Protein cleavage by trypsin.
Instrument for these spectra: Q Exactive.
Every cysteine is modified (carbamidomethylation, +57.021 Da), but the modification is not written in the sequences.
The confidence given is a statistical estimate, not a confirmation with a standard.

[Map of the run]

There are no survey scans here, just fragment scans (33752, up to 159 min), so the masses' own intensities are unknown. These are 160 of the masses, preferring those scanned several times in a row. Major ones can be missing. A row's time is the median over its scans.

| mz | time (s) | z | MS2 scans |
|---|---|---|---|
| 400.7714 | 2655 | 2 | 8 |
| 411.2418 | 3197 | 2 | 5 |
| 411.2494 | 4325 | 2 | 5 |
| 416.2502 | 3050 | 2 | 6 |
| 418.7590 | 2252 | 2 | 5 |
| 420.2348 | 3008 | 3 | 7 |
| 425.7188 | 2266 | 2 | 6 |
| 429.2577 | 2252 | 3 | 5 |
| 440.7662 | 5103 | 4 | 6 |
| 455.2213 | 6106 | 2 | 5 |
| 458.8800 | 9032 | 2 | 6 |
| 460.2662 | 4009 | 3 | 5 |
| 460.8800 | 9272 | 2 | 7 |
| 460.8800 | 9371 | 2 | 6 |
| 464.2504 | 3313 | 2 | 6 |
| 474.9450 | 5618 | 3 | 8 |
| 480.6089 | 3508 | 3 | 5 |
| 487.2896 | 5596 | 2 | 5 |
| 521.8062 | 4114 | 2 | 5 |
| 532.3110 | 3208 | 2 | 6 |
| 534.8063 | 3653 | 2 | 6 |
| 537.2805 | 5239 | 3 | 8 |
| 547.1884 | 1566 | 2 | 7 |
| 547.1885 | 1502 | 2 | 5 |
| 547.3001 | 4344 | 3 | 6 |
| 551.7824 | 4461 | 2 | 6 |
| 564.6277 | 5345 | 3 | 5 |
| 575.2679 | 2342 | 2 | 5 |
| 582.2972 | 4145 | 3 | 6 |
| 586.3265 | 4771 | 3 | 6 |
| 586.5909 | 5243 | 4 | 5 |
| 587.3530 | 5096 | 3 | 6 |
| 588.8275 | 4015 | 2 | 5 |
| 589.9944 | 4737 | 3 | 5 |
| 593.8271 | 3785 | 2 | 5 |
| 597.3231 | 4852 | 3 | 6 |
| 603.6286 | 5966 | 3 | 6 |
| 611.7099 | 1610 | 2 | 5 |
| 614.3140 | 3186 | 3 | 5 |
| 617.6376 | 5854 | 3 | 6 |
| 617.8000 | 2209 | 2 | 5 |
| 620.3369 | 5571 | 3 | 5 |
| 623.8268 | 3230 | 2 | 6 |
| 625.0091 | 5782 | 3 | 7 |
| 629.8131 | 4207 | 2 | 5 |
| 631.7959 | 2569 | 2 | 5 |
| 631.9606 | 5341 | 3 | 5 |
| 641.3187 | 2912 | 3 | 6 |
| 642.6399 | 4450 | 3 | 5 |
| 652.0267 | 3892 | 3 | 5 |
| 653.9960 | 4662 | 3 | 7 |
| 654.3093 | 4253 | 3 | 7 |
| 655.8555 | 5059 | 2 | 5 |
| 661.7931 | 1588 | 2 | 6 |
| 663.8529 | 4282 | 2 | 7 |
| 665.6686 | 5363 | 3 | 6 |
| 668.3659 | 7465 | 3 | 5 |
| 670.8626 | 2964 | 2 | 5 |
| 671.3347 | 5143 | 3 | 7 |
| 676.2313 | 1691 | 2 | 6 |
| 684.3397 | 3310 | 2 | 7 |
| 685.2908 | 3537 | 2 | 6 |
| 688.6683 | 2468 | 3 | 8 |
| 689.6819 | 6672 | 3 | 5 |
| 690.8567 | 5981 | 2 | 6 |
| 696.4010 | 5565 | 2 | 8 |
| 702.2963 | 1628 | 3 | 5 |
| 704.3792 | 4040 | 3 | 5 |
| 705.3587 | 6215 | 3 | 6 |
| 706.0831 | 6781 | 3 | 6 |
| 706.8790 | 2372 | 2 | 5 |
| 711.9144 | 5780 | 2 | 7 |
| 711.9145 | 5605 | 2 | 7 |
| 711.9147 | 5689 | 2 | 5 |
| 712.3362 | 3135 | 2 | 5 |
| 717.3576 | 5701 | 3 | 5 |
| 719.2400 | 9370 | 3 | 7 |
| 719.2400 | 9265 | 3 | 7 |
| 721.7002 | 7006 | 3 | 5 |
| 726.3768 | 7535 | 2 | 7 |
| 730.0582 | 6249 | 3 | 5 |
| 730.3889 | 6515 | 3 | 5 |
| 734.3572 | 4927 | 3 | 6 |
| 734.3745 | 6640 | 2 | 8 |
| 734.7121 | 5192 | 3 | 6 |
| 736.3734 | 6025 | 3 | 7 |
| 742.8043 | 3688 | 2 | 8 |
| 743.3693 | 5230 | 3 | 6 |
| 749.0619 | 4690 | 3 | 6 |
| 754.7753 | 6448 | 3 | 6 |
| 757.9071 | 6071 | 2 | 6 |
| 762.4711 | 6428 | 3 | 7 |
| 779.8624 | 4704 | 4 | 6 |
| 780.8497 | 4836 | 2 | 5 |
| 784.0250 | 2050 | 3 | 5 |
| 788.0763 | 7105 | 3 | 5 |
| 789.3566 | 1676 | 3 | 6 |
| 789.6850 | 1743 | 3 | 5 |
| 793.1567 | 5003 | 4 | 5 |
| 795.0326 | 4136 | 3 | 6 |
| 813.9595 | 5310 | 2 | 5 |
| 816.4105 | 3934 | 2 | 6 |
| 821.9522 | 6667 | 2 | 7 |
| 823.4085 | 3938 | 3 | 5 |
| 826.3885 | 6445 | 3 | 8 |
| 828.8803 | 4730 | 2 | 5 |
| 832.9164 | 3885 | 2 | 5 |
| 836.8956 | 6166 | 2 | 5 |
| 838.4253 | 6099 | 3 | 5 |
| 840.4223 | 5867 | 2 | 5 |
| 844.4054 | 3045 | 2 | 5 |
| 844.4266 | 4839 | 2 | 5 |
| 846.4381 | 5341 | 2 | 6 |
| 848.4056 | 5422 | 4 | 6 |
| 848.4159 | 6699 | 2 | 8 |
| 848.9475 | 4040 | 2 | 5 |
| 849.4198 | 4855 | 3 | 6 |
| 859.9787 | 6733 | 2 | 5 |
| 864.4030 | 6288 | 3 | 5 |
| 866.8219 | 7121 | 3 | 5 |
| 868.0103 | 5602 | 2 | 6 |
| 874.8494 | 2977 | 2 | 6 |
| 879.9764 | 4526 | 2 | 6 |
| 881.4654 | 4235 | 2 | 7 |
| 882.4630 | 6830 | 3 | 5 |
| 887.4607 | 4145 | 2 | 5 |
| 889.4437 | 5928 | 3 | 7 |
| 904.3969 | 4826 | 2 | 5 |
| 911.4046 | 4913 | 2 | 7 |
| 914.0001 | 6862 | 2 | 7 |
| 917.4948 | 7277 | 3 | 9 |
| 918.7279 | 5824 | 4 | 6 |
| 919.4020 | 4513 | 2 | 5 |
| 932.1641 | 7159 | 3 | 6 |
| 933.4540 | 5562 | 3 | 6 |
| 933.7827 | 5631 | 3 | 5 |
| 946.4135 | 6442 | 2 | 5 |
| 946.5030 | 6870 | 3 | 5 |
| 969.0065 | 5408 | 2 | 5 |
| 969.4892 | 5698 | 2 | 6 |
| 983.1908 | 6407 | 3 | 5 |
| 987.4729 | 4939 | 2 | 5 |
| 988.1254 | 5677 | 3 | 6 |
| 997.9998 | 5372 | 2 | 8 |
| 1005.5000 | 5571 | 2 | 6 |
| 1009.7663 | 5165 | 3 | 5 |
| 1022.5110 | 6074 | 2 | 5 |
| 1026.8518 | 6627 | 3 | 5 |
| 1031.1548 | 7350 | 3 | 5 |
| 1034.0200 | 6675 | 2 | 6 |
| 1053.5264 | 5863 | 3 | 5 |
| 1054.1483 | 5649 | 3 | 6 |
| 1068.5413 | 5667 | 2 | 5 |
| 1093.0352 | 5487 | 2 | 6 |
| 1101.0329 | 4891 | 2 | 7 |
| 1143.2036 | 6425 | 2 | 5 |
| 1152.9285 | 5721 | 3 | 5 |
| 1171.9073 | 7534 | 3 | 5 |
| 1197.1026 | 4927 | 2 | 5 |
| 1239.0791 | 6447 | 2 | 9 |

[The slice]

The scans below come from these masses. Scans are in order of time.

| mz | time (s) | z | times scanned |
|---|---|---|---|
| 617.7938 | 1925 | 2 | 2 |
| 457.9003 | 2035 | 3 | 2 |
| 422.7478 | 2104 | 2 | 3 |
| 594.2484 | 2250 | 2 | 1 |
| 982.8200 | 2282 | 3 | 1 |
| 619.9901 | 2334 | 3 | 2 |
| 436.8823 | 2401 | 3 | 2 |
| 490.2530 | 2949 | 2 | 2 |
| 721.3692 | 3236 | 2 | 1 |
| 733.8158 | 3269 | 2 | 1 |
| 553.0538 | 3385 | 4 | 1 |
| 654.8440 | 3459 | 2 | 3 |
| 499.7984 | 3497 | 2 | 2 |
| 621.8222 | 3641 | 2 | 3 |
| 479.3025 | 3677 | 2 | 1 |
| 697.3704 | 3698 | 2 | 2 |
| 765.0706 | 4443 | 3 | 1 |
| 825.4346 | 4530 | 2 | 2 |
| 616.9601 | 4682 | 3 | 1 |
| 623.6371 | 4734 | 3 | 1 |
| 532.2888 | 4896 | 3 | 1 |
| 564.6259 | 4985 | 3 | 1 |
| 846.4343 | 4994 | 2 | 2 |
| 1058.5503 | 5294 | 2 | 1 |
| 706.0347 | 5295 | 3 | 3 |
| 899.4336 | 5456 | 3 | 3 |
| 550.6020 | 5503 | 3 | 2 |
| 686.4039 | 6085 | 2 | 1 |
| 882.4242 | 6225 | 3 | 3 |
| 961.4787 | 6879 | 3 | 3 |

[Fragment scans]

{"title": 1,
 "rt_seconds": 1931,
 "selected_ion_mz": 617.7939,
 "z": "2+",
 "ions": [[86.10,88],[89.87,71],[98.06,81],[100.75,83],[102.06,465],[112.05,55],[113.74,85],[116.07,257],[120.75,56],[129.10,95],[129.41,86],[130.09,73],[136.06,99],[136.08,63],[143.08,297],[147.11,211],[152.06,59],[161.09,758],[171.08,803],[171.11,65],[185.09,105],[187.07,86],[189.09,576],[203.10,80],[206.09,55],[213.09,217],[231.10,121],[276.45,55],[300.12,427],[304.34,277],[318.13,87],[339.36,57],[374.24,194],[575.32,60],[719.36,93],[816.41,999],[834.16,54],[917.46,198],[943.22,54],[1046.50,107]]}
Rank 1: STETPTEDNLK
Confidence in the match: 99%
Also possible: none
Labelled peaks: 147.11 is y1, 374.24 is y3, 719.36 is y6, 816.41 is y7, 917.46 is y8, 1046.50 is y9, 189.09 is b2, 318.13 is b3, 129.10 is y1-H2O, 130.09 is y1-NH3, 171.08 is b2-H2O, 300.12 is b3-H2O, 161.09 is a2, 203.10 is int(TE-CO), 213.09 is int(TE-H2O), 231.10 is int(TE), 86.10 is Imm-L/I, 102.06 is Imm-E

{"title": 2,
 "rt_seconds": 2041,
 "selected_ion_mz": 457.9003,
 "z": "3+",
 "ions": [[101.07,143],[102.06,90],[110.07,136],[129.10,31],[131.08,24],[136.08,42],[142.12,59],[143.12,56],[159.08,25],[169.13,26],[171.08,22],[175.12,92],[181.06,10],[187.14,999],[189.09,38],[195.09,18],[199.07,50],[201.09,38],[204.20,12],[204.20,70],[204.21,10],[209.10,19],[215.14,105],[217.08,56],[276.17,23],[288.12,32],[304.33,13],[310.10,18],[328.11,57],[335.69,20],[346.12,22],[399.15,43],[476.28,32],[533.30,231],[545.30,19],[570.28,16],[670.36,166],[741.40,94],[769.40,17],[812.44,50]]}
Rank 1: TIESEAAHGTVTR
Confidence in the match: 99%
Also possible: none
Labelled peaks: 175.12 is y1, 276.17 is y2, 476.28 is y4, 533.30 is y5, 670.36 is y6, 335.69 is y6 2+, 741.40 is y7, 812.44 is y8, 215.14 is b2, 570.28 is y11-H2O 2+, 187.14 is a2, 131.08 is int(GT-CO), 159.08 is int(GT), 189.09 is int(ES-CO), 195.09 is int(HG), 199.07 is int(ES-H2O), 201.09 is int(EA), 209.10 is int(AH), 217.08 is int(ES), 288.12 is int(SEA), 328.11 is int(ESE-H2O), 346.12 is int(ESE), 102.06 is Imm-E, 110.07 is Imm-H

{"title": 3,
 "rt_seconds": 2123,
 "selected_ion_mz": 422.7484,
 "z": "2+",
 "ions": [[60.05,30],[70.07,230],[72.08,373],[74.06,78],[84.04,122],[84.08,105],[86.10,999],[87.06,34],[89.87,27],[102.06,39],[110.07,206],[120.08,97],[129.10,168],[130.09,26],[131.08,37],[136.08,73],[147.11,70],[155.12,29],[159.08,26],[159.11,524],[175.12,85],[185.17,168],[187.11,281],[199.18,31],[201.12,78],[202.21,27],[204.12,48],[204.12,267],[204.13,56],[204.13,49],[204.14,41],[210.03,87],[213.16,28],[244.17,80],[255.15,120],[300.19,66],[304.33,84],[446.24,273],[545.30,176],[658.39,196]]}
Rank 1: SVLVSSPR
Confidence in the match: 60%
Also possible: none
Labelled peaks: 175.12 is y1, 446.24 is y4, 545.30 is y5, 658.39 is y6, 187.11 is b2, 300.19 is b3, 255.15 is y2-NH3, 60.05 is a1, 159.11 is a2, 185.17 is int(VL-CO), 213.16 is int(VL), 70.07 is Imm-P, 72.08 is Imm-V, 86.10 is Imm-L/I

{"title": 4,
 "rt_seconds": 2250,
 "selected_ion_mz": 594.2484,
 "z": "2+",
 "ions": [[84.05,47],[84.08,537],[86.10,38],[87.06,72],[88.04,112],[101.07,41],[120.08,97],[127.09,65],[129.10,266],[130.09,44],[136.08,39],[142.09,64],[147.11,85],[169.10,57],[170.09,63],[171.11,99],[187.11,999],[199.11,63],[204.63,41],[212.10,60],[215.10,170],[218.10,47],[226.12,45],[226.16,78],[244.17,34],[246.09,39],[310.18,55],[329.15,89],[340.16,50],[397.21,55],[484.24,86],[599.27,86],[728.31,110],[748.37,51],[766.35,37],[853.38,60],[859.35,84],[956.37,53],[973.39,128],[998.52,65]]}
Rank 1: DVNMEDSSYK
Confidence in the match: 99%
Also possible: none
Labelled peaks: 147.11 is y1, 310.18 is y2, 397.21 is y3, 484.24 is y4, 599.27 is y5, 728.31 is y6, 859.35 is y7, 973.39 is y8, 215.10 is b2, 329.15 is b3, 129.10 is y1-H2O, 130.09 is y1-NH3, 956.37 is y8-NH3, 88.04 is a1, 187.11 is a2, 218.10 is int(NM-CO), 246.09 is int(NM), 84.05 is Imm-E-H2O, 84.08 is Imm-K-NH3, 87.06 is Imm-N, 136.08 is Imm-Y

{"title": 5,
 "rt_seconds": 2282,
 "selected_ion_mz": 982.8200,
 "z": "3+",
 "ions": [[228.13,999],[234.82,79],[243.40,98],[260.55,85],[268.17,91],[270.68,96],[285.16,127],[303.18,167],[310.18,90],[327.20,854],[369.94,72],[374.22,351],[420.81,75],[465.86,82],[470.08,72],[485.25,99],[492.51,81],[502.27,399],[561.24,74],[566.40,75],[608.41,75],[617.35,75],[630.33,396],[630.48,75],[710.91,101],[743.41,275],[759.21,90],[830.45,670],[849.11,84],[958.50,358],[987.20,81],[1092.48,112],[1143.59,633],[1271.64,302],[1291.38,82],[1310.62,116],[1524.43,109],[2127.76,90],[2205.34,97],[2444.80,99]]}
Rank 1: NLVGQAPQGHSQSNQQQGQQSLQQAQR picked at isotope +1
Confidence in the match: 85%
Also possible: none
Labelled peaks: 303.18 is y2, 374.22 is y3, 502.27 is y4, 630.33 is y5, 743.41 is y6, 830.45 is y7, 958.50 is y8, 1143.59 is y10, 1271.64 is y11, 228.13 is b2, 327.20 is b3, 485.25 is y4-NH3, 310.18 is b3-NH3, 285.16 is int(VGQ)

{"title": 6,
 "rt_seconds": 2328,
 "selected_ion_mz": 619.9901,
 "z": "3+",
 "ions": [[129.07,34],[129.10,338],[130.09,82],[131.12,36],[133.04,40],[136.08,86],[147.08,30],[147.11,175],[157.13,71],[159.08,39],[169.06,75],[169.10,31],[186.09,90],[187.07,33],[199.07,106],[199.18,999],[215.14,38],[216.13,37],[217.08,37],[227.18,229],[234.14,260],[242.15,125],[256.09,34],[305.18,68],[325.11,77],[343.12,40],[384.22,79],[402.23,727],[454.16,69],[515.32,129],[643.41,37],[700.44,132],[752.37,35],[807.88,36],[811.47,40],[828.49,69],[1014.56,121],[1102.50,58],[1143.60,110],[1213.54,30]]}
Rank 1: LLQGSSEEGEQGKLPASK
Confidence in the match: 99%
Also possible: none
Labelled peaks: 147.11 is y1, 234.14 is y2, 305.18 is y3, 402.23 is y4, 515.32 is y5, 643.41 is y6, 700.44 is y7, 828.49 is y8, 1014.56 is y10, 1143.60 is y11, 752.37 is y15 2+, 227.18 is b2, 129.10 is y1-H2O, 130.09 is y1-NH3, 216.13 is y2-H2O, 384.22 is y4-H2O, 811.47 is y8-NH3, 807.88 is y16-NH3 2+, 199.18 is a2, 159.08 is int(AS), 169.06 is int(EG-H2O), 169.10 is int(PA), 186.09 is int(QG), 187.07 is int(EG), 199.07 is int(SE-H2O), 217.08 is int(SE), 242.15 is int(LQ)

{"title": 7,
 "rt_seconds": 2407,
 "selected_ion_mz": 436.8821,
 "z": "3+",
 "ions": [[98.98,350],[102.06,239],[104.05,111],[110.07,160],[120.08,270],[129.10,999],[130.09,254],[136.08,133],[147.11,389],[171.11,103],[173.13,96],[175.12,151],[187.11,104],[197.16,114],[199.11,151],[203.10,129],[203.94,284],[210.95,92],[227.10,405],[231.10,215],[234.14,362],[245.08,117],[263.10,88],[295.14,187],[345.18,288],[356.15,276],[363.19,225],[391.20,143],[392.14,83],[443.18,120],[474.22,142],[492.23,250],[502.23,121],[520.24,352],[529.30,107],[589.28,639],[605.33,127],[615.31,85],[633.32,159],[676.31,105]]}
Rank 1: KFDELSPEESK
Confidence in the match: 99%
Also possible: none
Labelled peaks: 147.11 is y1, 234.14 is y2, 363.19 is y3, 492.23 is y4, 589.28 is y5, 295.14 is y5 2+, 676.31 is y6, 391.20 is b3, 520.24 is b4, 633.32 is b5, 129.10 is y1-H2O, 130.09 is y1-NH3, 345.18 is y3-H2O, 474.22 is y4-H2O, 502.23 is b4-H2O, 615.31 is b5-H2O, 605.33 is a5, 199.11 is int(PE-CO), 227.10 is int(PE), 245.08 is int(DE), 263.10 is int(FD), 356.15 is int(PEE), 392.14 is int(FDE), 443.18 is int(SPEE), 102.06 is Imm-E, 120.08 is Imm-F

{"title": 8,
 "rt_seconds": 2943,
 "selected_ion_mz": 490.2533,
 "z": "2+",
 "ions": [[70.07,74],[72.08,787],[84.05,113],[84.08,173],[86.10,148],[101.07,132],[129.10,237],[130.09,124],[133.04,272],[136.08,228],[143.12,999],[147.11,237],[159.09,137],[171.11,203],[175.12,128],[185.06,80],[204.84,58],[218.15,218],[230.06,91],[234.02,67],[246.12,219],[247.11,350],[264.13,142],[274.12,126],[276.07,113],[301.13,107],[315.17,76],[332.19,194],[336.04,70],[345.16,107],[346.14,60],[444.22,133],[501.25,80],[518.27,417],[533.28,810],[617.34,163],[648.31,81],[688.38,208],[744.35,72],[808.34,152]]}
Rank 1: QYAVWNAK
Confidence in the match: 99%
Also possible: none
Labelled peaks: 147.11 is y1, 218.15 is y2, 332.19 is y3, 518.27 is y4, 617.34 is y5, 688.38 is y6, 648.31 is b5, 129.10 is y1-H2O, 130.09 is y1-NH3, 315.17 is y3-NH3, 501.25 is y4-NH3, 274.12 is b2-H2O, 345.16 is b3-H2O, 346.14 is b3-NH3, 444.22 is b4-H2O, 744.35 is b6-H2O, 101.07 is a1, 264.13 is a2, 143.12 is int(AV-CO), 171.11 is int(AV), 301.13 is int(WN), 72.08 is Imm-V, 84.05 is Imm-Q-NH3, 84.08 is Imm-K-NH3, 136.08 is Imm-Y, 159.09 is Imm-W

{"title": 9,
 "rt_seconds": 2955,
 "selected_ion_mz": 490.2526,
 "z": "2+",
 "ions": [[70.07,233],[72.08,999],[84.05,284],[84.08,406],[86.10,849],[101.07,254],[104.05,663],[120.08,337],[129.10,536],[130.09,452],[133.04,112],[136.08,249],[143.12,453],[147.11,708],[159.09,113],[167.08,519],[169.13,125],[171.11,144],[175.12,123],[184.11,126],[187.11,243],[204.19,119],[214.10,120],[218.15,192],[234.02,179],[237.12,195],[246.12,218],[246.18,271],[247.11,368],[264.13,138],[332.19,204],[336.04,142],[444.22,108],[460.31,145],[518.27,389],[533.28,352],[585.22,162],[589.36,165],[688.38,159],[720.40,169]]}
The same precursor as scan 8 and at about the same time. Shared peaks include that scan's y1, y2, y3, y4 and y6.
Rank 1: QYAVWNAK
Confidence in the match: 99%
Also possible: none
Labelled peaks: 147.11 is y1, 218.15 is y2, 332.19 is y3, 518.27 is y4, 688.38 is y6, 129.10 is y1-H2O, 130.09 is y1-NH3, 444.22 is b4-H2O, 101.07 is a1, 264.13 is a2, 72.08 is Imm-V, 84.05 is Imm-Q-NH3, 84.08 is Imm-K-NH3, 136.08 is Imm-Y, 159.09 is Imm-W

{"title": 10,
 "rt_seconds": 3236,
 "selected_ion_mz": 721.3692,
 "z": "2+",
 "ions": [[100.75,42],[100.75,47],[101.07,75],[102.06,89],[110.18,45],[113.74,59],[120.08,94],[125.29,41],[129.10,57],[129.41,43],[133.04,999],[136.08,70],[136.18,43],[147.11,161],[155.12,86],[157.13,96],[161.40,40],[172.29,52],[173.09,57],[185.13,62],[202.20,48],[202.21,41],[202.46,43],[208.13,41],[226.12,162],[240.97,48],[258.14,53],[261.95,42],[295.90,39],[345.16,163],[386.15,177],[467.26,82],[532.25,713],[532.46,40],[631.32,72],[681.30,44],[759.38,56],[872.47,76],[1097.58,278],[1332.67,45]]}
Rank 1: LACPQLQVPCQK
Confidence in the match: 99%
Also possible: none
Labelled peaks: 147.11 is y1, 532.25 is y4, 631.32 is y5, 759.38 is y6, 872.47 is y7, 1097.58 is y9, 185.13 is b2, 345.16 is b3, 129.10 is y1-H2O, 258.14 is y2-NH3, 157.13 is a2, 386.15 is int(CPQ), 467.26 is int(PQLQ), 101.07 is Imm-Q, 133.04 is Imm-C(cam)

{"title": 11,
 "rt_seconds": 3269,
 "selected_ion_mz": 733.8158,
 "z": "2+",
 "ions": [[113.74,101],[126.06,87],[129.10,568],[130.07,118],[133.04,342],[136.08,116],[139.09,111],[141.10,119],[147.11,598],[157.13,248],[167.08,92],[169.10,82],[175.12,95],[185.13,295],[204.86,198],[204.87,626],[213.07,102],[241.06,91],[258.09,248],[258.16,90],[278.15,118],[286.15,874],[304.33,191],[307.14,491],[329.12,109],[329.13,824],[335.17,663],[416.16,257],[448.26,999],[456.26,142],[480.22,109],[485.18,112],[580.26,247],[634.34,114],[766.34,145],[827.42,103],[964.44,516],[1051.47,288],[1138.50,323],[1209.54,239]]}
Rank 1: CPASSPTWCICK
Confidence in the match: 99%
Also possible: none
Labelled peaks: 147.11 is y1, 307.14 is y2, 580.26 is y4, 766.34 is y5, 964.44 is y7, 1051.47 is y8, 1138.50 is y9, 1209.54 is y10, 258.09 is b2, 329.13 is b3, 416.16 is b4, 129.10 is y1-H2O, 485.18 is b5-H2O, 133.04 is a1, 141.10 is int(PA-CO), 169.10 is int(PA)

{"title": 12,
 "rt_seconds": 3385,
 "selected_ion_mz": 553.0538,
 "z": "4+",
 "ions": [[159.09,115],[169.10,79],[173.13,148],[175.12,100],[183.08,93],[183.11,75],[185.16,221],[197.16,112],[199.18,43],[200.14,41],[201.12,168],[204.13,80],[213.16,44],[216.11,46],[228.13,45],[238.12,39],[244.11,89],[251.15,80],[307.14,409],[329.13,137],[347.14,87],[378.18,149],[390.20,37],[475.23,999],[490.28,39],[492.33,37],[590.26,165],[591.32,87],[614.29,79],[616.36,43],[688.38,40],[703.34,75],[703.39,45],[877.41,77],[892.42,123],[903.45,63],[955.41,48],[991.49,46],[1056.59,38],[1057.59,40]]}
Rank 1: KLIHNLAHEHLSLLDPACK
Confidence in the match: 90%
Also possible: none
Labelled peaks: 307.14 is y2, 378.18 is y3, 475.23 is y4, 238.12 is y4 2+, 590.26 is y5, 703.34 is y6, 903.45 is y8, 492.33 is b4, 1056.59 is b9, 688.38 is b12-H2O 2+, 169.10 is int(PA), 173.13 is int(LS-CO), 183.11 is int(LS-H2O), 200.14 is int(NL-CO), 201.12 is int(LS), 228.13 is int(NL), 251.15 is int(IH), 329.13 is int(PAC), 1057.59 is b9 isotope

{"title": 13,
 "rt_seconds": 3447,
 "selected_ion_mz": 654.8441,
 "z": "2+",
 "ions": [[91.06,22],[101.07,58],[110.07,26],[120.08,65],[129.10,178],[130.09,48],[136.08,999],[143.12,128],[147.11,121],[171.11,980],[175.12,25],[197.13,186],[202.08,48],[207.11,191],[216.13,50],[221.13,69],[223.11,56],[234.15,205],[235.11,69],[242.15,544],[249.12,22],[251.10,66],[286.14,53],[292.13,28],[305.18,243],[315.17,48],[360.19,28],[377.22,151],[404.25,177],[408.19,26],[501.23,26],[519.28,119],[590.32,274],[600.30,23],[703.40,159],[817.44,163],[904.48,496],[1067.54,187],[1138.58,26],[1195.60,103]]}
Rank 1: unassigned

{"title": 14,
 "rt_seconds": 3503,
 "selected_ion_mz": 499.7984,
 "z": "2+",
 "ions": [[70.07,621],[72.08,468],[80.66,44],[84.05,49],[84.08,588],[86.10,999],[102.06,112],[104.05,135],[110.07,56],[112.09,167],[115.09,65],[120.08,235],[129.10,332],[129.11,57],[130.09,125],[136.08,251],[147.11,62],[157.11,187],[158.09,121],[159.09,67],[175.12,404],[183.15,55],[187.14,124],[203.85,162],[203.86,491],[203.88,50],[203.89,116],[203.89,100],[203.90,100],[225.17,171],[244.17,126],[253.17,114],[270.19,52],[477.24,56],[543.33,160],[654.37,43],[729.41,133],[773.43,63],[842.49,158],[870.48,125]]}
Rank 1: no confident match

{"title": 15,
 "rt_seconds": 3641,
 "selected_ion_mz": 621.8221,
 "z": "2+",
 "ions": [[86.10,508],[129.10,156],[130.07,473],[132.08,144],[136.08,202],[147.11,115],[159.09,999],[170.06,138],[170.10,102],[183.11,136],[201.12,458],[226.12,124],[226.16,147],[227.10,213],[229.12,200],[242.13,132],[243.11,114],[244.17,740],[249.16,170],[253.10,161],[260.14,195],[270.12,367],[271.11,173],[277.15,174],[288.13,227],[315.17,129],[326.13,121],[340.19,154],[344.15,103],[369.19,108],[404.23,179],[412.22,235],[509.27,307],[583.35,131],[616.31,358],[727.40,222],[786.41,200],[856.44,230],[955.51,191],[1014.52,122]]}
Rank 1: WTVEGSPEIPK
Confidence in the match: 99%
Also possible: none
Labelled peaks: 147.11 is y1, 244.17 is y2, 583.35 is y5, 727.40 is y7, 856.44 is y8, 955.51 is y9, 288.13 is b2, 129.10 is y1-H2O, 226.16 is y2-H2O, 270.12 is b2-H2O, 369.19 is b3-H2O, 260.14 is a2, 183.11 is int(TV-H2O), 201.12 is int(TV), 227.10 is int(PE), 229.12 is int(VE), 340.19 is int(PEI), 86.10 is Imm-L/I, 159.09 is Imm-W

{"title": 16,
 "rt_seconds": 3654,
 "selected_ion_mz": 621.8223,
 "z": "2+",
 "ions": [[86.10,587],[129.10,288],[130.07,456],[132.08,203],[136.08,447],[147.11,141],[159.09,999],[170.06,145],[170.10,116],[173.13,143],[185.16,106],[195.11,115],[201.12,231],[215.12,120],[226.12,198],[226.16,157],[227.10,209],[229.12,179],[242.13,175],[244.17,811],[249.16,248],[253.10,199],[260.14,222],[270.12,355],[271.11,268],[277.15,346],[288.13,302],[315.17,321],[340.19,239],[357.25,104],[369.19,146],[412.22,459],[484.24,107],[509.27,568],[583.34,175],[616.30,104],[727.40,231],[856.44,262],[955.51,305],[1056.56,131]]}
The same precursor as scan 15 and at about the same time. The peaks in common include that scan's b2, y1, y2, y5, y7, y8 and y9.
Rank 1: WTVEGSPEIPK
Confidence in the match: 99%
Also possible: none
Labelled peaks: 147.11 is y1, 244.17 is y2, 357.25 is y3, 583.34 is y5, 727.40 is y7, 856.44 is y8, 955.51 is y9, 1056.56 is y10, 288.13 is b2, 129.10 is y1-H2O, 226.16 is y2-H2O, 270.12 is b2-H2O, 369.19 is b3-H2O, 260.14 is a2, 173.13 is int(TV-CO), 201.12 is int(TV), 227.10 is int(PE), 229.12 is int(VE), 340.19 is int(PEI), 86.10 is Imm-L/I, 159.09 is Imm-W

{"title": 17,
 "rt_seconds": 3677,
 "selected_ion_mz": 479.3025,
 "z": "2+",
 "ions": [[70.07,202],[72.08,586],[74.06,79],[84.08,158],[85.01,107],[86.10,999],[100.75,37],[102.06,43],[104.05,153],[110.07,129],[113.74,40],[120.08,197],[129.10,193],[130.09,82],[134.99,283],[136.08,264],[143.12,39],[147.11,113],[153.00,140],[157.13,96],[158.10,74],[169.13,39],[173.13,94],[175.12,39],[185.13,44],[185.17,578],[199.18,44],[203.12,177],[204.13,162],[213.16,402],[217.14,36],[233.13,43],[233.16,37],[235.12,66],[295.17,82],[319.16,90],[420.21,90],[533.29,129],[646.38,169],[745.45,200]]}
Rank 1: VLVLITDGK
Confidence in the match: 99%
Also possible: none
Labelled peaks: 147.11 is y1, 204.13 is y2, 319.16 is y3, 420.21 is y4, 533.29 is y5, 646.38 is y6, 745.45 is y7, 213.16 is b2, 129.10 is y1-H2O, 130.09 is y1-NH3, 185.17 is a2, 72.08 is Imm-V, 74.06 is Imm-T, 84.08 is Imm-K-NH3, 86.10 is Imm-L/I

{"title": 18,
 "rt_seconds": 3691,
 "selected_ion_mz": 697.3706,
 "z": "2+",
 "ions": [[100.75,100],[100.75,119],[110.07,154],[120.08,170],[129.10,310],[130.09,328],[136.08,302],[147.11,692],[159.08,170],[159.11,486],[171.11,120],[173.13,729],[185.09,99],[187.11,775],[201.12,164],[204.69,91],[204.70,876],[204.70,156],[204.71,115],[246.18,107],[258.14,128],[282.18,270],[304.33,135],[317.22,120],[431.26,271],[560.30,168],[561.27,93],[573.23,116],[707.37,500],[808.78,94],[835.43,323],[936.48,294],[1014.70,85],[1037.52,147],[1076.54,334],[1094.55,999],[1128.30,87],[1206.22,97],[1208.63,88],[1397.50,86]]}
Rank 1: VSIGTTQFENAVK
Confidence in the match: 99%
Also possible: none
Labelled peaks: 147.11 is y1, 246.18 is y2, 317.22 is y3, 431.26 is y4, 560.30 is y5, 707.37 is y6, 835.43 is y7, 936.48 is y8, 1037.52 is y9, 1094.55 is y10, 187.11 is b2, 129.10 is y1-H2O, 130.09 is y1-NH3, 1076.54 is y10-H2O, 282.18 is b3-H2O, 159.11 is a2, 159.08 is int(GT), 171.11 is int(IG), 173.13 is int(SI-CO), 201.12 is int(SI), 258.14 is int(SIG), 120.08 is Imm-F

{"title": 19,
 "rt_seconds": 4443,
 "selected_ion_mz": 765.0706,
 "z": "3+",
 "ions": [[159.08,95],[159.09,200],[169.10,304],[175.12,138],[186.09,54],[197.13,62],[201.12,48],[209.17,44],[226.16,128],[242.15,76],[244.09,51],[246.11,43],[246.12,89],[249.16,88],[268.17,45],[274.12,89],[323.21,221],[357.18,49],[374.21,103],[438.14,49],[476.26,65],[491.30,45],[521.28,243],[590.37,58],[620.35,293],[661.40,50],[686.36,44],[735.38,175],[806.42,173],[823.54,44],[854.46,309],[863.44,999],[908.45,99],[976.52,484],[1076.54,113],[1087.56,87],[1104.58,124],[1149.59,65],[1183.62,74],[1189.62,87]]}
Rank 1: APPKPAVGQDDLQLGADVFAQR
Confidence in the match: 99%
Also possible: none
Labelled peaks: 175.12 is y1, 374.21 is y3, 521.28 is y4, 620.35 is y5, 735.38 is y6, 806.42 is y7, 863.44 is y8, 976.52 is y9, 1104.58 is y10, 169.10 is b2, 491.30 is b5, 661.40 is b7, 1076.54 is b11, 1189.62 is b12, 1087.56 is y10-NH3, 186.09 is int(GQ), 226.16 is int(PK), 242.15 is int(LQ), 244.09 is int(QD), 268.17 is int(PAV), 323.21 is int(PPK), 357.18 is int(DLQ), 590.37 is int(PPKPAV)

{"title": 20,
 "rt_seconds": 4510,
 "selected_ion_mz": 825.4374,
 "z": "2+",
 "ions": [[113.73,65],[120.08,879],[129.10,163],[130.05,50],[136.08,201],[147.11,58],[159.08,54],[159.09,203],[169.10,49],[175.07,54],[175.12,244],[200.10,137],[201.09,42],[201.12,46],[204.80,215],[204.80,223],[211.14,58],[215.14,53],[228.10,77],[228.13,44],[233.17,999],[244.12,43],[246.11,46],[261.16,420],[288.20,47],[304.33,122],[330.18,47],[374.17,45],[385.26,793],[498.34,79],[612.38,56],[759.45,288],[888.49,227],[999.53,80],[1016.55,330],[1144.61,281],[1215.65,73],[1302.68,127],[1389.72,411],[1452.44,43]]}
Rank 1: FISSAQQEFNIPIR
Confidence in the match: 99%
Also possible: none
Labelled peaks: 175.12 is y1, 288.20 is y2, 385.26 is y3, 498.34 is y4, 612.38 is y5, 759.45 is y6, 888.49 is y7, 1016.55 is y8, 1144.61 is y9, 1215.65 is y10, 1302.68 is y11, 1389.72 is y12, 261.16 is b2, 999.53 is y8-NH3, 330.18 is b3-H2O, 233.17 is a2, 159.08 is int(SA), 175.07 is int(SS), 200.10 is int(AQ), 201.12 is int(IS), 211.14 is int(IP), 228.10 is int(SSA-H2O), 228.13 is int(NI), 246.11 is int(SSA), 374.17 is int(SSAQ), 120.08 is Imm-F

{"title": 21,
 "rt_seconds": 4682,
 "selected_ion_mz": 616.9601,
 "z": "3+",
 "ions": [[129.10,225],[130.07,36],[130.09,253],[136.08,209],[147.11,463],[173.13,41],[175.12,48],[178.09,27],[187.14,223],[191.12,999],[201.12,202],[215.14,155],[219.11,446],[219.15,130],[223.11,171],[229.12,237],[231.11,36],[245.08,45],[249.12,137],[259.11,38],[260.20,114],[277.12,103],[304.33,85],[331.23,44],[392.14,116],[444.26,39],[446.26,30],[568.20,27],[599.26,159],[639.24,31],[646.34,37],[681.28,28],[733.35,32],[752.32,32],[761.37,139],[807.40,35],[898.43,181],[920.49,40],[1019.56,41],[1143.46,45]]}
Rank 1: AFVEFEDLHDAEDAIK
Confidence in the match: 99%
Also possible: none
Labelled peaks: 147.11 is y1, 260.20 is y2, 331.23 is y3, 446.26 is y4, 646.34 is y6, 761.37 is y7, 898.43 is y8, 219.11 is b2, 129.10 is y1-H2O, 130.09 is y1-NH3, 191.12 is a2, 201.12 is int(VE-CO), 229.12 is int(VE), 245.08 is int(ED), 249.12 is int(EF-CO), 259.11 is int(EF-H2O), 277.12 is int(EF), 392.14 is int(FED)

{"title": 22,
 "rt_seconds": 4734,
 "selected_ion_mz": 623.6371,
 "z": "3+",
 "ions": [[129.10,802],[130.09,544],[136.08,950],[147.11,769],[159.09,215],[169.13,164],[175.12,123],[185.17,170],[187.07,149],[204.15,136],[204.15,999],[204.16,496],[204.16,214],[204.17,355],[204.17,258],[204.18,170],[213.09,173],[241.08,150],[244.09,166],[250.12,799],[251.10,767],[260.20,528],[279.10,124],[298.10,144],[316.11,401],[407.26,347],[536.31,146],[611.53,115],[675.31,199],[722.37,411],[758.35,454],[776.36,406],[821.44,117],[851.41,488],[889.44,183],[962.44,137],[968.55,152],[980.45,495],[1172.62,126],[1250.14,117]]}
Rank 1: KGTMQETIEEGEEFLK
Confidence in the match: 99%
Also possible: none
Labelled peaks: 147.11 is y1, 260.20 is y2, 407.26 is y3, 536.31 is y4, 722.37 is y6, 851.41 is y7, 980.45 is y8, 675.31 is b6, 776.36 is b7, 889.44 is b8, 129.10 is y1-H2O, 130.09 is y1-NH3, 962.44 is y8-H2O, 758.35 is b7-H2O, 298.10 is int(EEG-H2O), 316.11 is int(EEG)

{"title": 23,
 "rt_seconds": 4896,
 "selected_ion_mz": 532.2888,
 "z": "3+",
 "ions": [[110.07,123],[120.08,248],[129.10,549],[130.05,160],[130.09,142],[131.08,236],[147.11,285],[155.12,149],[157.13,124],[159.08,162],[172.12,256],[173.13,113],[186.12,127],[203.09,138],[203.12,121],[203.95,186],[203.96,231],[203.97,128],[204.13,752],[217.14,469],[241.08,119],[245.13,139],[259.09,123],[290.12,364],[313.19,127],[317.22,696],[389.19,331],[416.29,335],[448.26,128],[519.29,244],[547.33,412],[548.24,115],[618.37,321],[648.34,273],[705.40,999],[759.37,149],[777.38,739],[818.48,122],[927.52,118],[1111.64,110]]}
Rank 1: KTFAAEEISAMVLGK
Confidence in the match: 99%
Also possible: none
Labelled peaks: 147.11 is y1, 204.13 is y2, 317.22 is y3, 416.29 is y4, 547.33 is y5, 618.37 is y6, 705.40 is y7, 818.48 is y8, 448.26 is b4, 519.29 is b5, 648.34 is b6, 777.38 is b7, 129.10 is y1-H2O, 130.09 is y1-NH3, 186.12 is y2-H2O, 759.37 is b7-H2O, 131.08 is int(SA-CO), 159.08 is int(SA), 203.09 is int(AM), 241.08 is int(EE-H2O), 259.09 is int(EE), 290.12 is int(SAM), 389.19 is int(SAMV), 120.08 is Imm-F

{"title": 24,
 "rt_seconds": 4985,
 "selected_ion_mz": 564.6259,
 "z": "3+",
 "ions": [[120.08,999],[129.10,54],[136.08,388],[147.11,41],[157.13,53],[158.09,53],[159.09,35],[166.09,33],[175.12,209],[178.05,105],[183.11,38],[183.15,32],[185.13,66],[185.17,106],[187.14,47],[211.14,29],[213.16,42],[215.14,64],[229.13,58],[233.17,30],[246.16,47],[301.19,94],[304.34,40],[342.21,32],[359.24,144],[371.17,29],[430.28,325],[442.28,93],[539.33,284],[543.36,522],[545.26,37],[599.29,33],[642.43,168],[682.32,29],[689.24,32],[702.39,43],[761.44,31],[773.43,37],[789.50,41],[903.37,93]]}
Rank 1: ITSQDENDFVLALAR
Confidence in the match: 99%
Also possible: none
Labelled peaks: 175.12 is y1, 246.16 is y2, 359.24 is y3, 430.28 is y4, 543.36 is y5, 642.43 is y6, 789.50 is y7, 215.14 is b2, 545.26 is b5, 903.37 is b8, 158.09 is y1-NH3, 229.13 is y2-NH3, 342.21 is y3-NH3, 187.14 is a2, 157.13 is int(LA-CO), 185.13 is int(LA), 185.17 is int(VL-CO), 213.16 is int(VL), 120.08 is Imm-F

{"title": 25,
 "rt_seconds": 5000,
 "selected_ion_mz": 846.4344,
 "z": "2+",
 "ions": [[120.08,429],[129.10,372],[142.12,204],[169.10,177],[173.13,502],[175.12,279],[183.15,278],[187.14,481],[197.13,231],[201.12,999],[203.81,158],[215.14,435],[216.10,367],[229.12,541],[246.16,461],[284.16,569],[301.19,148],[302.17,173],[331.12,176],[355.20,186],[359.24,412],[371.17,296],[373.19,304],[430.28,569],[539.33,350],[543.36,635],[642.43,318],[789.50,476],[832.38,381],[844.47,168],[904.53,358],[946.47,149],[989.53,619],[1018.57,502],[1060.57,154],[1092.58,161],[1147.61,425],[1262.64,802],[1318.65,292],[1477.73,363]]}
Same neutral mass as scan 24, in a different charge state and at about the same time. Recurring here: that scan's b2, y1, y2, y3, y4, y5, y6 and y7.
Rank 1: ITSQDENDFVLALAR
Confidence in the match: 99%
Also possible: none
Labelled peaks: 175.12 is y1, 246.16 is y2, 359.24 is y3, 430.28 is y4, 543.36 is y5, 642.43 is y6, 789.50 is y7, 904.53 is y8, 1018.57 is y9, 1147.61 is y10, 1262.64 is y11, 1477.73 is y13, 215.14 is b2, 302.17 is b3, 197.13 is b2-H2O, 284.16 is b3-H2O, 187.14 is a2, 216.10 is int(SQ), 331.12 is int(SQD), 120.08 is Imm-F

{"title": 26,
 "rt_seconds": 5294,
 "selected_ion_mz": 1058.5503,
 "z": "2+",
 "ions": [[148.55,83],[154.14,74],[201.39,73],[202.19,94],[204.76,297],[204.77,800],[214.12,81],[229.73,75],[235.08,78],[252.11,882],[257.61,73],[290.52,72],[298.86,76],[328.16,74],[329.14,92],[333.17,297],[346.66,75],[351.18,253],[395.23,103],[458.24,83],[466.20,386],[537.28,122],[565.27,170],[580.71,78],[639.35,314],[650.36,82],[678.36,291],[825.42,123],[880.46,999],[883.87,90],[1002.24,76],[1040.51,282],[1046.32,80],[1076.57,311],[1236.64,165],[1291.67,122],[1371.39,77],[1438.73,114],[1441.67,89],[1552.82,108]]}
Rank 1: HNVDVLFGGTPVPGSPFTFK
Confidence in the match: 99%
Also possible: none
Labelled peaks: 395.23 is y3, 639.35 is y5, 880.46 is y8, 1076.57 is y10, 1291.67 is y13, 1438.73 is y14, 252.11 is b2, 351.18 is b3, 466.20 is b4, 565.27 is b5, 678.36 is b6, 825.42 is b7, 1040.51 is b10, 1236.64 is b12, 235.08 is b2-NH3, 333.17 is b3-H2O, 537.28 is a5, 650.36 is a6, 214.12 is int(NV), 329.14 is int(NVD)

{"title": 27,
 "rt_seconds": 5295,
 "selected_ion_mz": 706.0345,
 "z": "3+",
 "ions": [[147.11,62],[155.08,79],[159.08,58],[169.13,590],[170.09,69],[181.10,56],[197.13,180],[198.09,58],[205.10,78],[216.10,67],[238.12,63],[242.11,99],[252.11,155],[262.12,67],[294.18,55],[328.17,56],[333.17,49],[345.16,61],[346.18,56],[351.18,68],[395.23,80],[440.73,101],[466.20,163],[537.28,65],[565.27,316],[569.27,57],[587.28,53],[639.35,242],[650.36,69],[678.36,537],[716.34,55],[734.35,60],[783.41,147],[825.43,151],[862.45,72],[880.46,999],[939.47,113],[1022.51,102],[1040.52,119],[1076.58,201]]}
The same neutral mass as scan 26, at another charge and at about the same time. Shared peaks include scan 26's b5, b6, b7, b10, y3, y5, y8 and y10.
Rank 1: HNVDVLFGGTPVPGSPFTFK
Confidence in the match: 99%
Also possible: none
Labelled peaks: 147.11 is y1, 294.18 is y2, 395.23 is y3, 639.35 is y5, 783.41 is y7, 880.46 is y8, 440.73 is y8 2+, 1076.58 is y10, 252.11 is b2, 351.18 is b3, 466.20 is b4, 565.27 is b5, 678.36 is b6, 825.43 is b7, 939.47 is b9, 1040.52 is b10, 862.45 is y8-H2O, 333.17 is b3-H2O, 1022.51 is b10-H2O, 537.28 is a5, 650.36 is a6, 155.08 is int(PG), 159.08 is int(GT), 169.13 is int(PV-CO), 197.13 is int(PV), 198.09 is int(GGT-H2O), 205.10 is int(FG), 216.10 is int(GGT), 242.11 is int(PGS), 262.12 is int(FGG), 328.17 is int(PFT-H2O), 346.18 is int(PFT), 587.28 is int(PGSPFT)

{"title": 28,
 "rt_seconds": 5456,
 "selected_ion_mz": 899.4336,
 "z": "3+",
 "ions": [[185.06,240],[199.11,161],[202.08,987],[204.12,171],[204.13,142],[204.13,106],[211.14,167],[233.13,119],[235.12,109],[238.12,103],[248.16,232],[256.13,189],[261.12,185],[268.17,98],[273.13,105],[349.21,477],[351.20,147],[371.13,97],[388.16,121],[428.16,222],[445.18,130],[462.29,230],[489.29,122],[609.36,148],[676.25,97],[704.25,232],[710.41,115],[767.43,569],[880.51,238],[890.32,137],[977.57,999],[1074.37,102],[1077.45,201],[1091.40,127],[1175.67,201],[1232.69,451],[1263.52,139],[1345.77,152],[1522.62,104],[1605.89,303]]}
Rank 1: SNWGCSFDHPYIGPTPLGTFITTK
Confidence in the match: 99%
Also possible: none
Labelled peaks: 248.16 is y2, 349.21 is y3, 462.29 is y4, 609.36 is y5, 710.41 is y6, 767.43 is y7, 880.51 is y8, 977.57 is y9, 489.29 is y9 2+, 1175.67 is y11, 1232.69 is y12, 1345.77 is y13, 1605.89 is y15, 202.08 is b2, 388.16 is b3, 445.18 is b4, 1091.40 is b9, 185.06 is b2-NH3, 371.13 is b3-NH3, 428.16 is b4-NH3, 1074.37 is b9-NH3, 199.11 is int(PT), 211.14 is int(PL), 233.13 is int(PY-CO), 235.12 is int(HP), 238.12 is int(GPT-H2O), 256.13 is int(GPT), 261.12 is int(PY), 268.17 is int(IGP)

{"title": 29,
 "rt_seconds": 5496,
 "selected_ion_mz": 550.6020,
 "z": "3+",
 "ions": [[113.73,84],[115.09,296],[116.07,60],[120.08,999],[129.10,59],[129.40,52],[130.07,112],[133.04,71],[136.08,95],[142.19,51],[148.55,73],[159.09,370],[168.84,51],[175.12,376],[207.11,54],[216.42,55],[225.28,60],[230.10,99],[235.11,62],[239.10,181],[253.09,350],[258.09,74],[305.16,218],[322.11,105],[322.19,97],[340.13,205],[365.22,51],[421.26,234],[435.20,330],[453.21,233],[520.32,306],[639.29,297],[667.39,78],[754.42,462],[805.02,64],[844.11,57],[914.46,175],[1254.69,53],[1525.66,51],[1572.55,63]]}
Rank 1: DHSLWPCSFVVFR
Confidence in the match: 99%
Also possible: none
Labelled peaks: 175.12 is y1, 322.19 is y2, 421.26 is y3, 520.32 is y4, 667.39 is y5, 754.42 is y6, 914.46 is y7, 253.09 is b2, 340.13 is b3, 453.21 is b4, 639.29 is b5, 305.16 is y2-NH3, 322.11 is b3-H2O, 435.20 is b4-H2O, 207.11 is int(SF-CO), 230.10 is int(PC-CO), 235.11 is int(SF), 258.09 is int(PC), 120.08 is Imm-F, 133.04 is Imm-C(cam), 159.09 is Imm-W

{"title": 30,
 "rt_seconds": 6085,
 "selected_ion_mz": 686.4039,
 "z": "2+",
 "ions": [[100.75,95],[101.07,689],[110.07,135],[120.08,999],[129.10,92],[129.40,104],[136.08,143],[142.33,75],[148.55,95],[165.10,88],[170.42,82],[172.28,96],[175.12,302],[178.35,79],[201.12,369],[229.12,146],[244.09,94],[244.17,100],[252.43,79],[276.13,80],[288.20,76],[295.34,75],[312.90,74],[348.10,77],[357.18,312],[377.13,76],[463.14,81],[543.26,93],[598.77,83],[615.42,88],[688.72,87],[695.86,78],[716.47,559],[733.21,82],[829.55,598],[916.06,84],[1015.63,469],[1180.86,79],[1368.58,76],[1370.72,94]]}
Rank 1: LDQWLTTILLR
Confidence in the match: 99%
Also possible: none
Labelled peaks: 175.12 is y1, 288.20 is y2, 615.42 is y5, 716.47 is y6, 829.55 is y7, 1015.63 is y8, 229.12 is b2, 357.18 is b3, 543.26 is b4, 201.12 is a2, 244.09 is int(DQ), 101.07 is Imm-Q

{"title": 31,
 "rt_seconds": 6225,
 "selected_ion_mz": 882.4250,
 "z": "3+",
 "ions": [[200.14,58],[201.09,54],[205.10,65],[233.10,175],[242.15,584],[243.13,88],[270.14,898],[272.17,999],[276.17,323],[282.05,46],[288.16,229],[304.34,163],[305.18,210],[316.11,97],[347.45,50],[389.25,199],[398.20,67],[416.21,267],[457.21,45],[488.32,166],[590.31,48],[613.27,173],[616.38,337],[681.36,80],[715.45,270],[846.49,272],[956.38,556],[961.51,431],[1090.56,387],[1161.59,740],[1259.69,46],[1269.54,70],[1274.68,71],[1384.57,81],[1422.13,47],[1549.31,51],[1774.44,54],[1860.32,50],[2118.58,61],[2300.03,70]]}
Rank 1: SSLQPPASMENNDIAEDMVQVLTR
Confidence in the match: 99%
Also possible: none
Labelled peaks: 276.17 is y2, 389.25 is y3, 488.32 is y4, 616.38 is y5, 715.45 is y6, 846.49 is y7, 961.51 is y8, 1090.56 is y9, 1161.59 is y10, 1274.68 is y11, 288.16 is b3, 416.21 is b4, 681.36 is b7, 270.14 is b3-H2O, 398.20 is b4-H2O, 201.09 is int(AE), 242.15 is int(LQ), 316.11 is int(AED), 613.27 is int(PPASME)

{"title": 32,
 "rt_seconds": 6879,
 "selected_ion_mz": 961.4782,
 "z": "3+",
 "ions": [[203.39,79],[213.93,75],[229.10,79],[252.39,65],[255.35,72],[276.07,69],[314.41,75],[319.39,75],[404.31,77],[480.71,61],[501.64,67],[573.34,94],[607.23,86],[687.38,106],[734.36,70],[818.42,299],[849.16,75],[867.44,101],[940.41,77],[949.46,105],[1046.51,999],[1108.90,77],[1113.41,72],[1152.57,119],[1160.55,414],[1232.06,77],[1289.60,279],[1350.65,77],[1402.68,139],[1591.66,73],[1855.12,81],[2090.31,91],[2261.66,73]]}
Rank 1: LGDPSEFGHLVQSIIENPMMNGEVIR
Confidence in the match: 90%
Also possible: none
Labelled peaks: 573.34 is y5, 687.38 is y6, 818.42 is y7, 949.46 is y8, 1046.51 is y9, 1160.55 is y10, 1289.60 is y11, 1402.68 is y12, 940.41 is b9, 1152.57 is b11, 229.10 is int(PM)

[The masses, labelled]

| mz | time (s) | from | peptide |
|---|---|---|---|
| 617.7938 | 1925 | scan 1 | STETPTEDNLK |
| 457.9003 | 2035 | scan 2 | TIESEAAHGTVTR |
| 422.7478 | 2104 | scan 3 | SVLVSSPR (uncertain) |
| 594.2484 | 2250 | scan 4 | DVNMEDSSYK |
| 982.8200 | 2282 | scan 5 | NLVGQAPQGHSQSNQQQGQQSLQQAQR picked at isotope +1 |
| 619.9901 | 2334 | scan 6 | LLQGSSEEGEQGKLPASK |
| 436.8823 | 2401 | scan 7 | KFDELSPEESK |
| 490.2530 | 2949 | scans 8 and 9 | QYAVWNAK |
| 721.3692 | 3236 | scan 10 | LACPQLQVPCQK |
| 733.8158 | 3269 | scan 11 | CPASSPTWCICK |
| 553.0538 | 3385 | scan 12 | KLIHNLAHEHLSLLDPACK |
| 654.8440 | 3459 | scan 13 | unknown |
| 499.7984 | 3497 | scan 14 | unknown |
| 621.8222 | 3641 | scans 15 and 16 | WTVEGSPEIPK |
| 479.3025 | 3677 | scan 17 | VLVLITDGK |
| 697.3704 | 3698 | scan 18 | VSIGTTQFENAVK |
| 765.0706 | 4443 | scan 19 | APPKPAVGQDDLQLGADVFAQR |
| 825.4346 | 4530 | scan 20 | FISSAQQEFNIPIR |
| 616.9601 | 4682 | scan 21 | AFVEFEDLHDAEDAIK |
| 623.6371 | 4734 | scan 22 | KGTMQETIEEGEEFLK |
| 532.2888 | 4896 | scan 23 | KTFAAEEISAMVLGK |
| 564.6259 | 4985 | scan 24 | ITSQDENDFVLALAR |
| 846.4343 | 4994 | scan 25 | ITSQDENDFVLALAR |
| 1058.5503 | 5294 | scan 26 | HNVDVLFGGTPVPGSPFTFK |
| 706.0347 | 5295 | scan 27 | HNVDVLFGGTPVPGSPFTFK |
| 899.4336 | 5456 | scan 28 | SNWGCSFDHPYIGPTPLGTFITTK |
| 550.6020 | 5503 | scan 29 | DHSLWPCSFVVFR |
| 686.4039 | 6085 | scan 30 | LDQWLTTILLR |
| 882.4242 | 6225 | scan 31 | SSLQPPASMENNDIAEDMVQVLTR |
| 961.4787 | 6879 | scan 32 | LGDPSEFGHLVQSIIENPMMNGEVIR |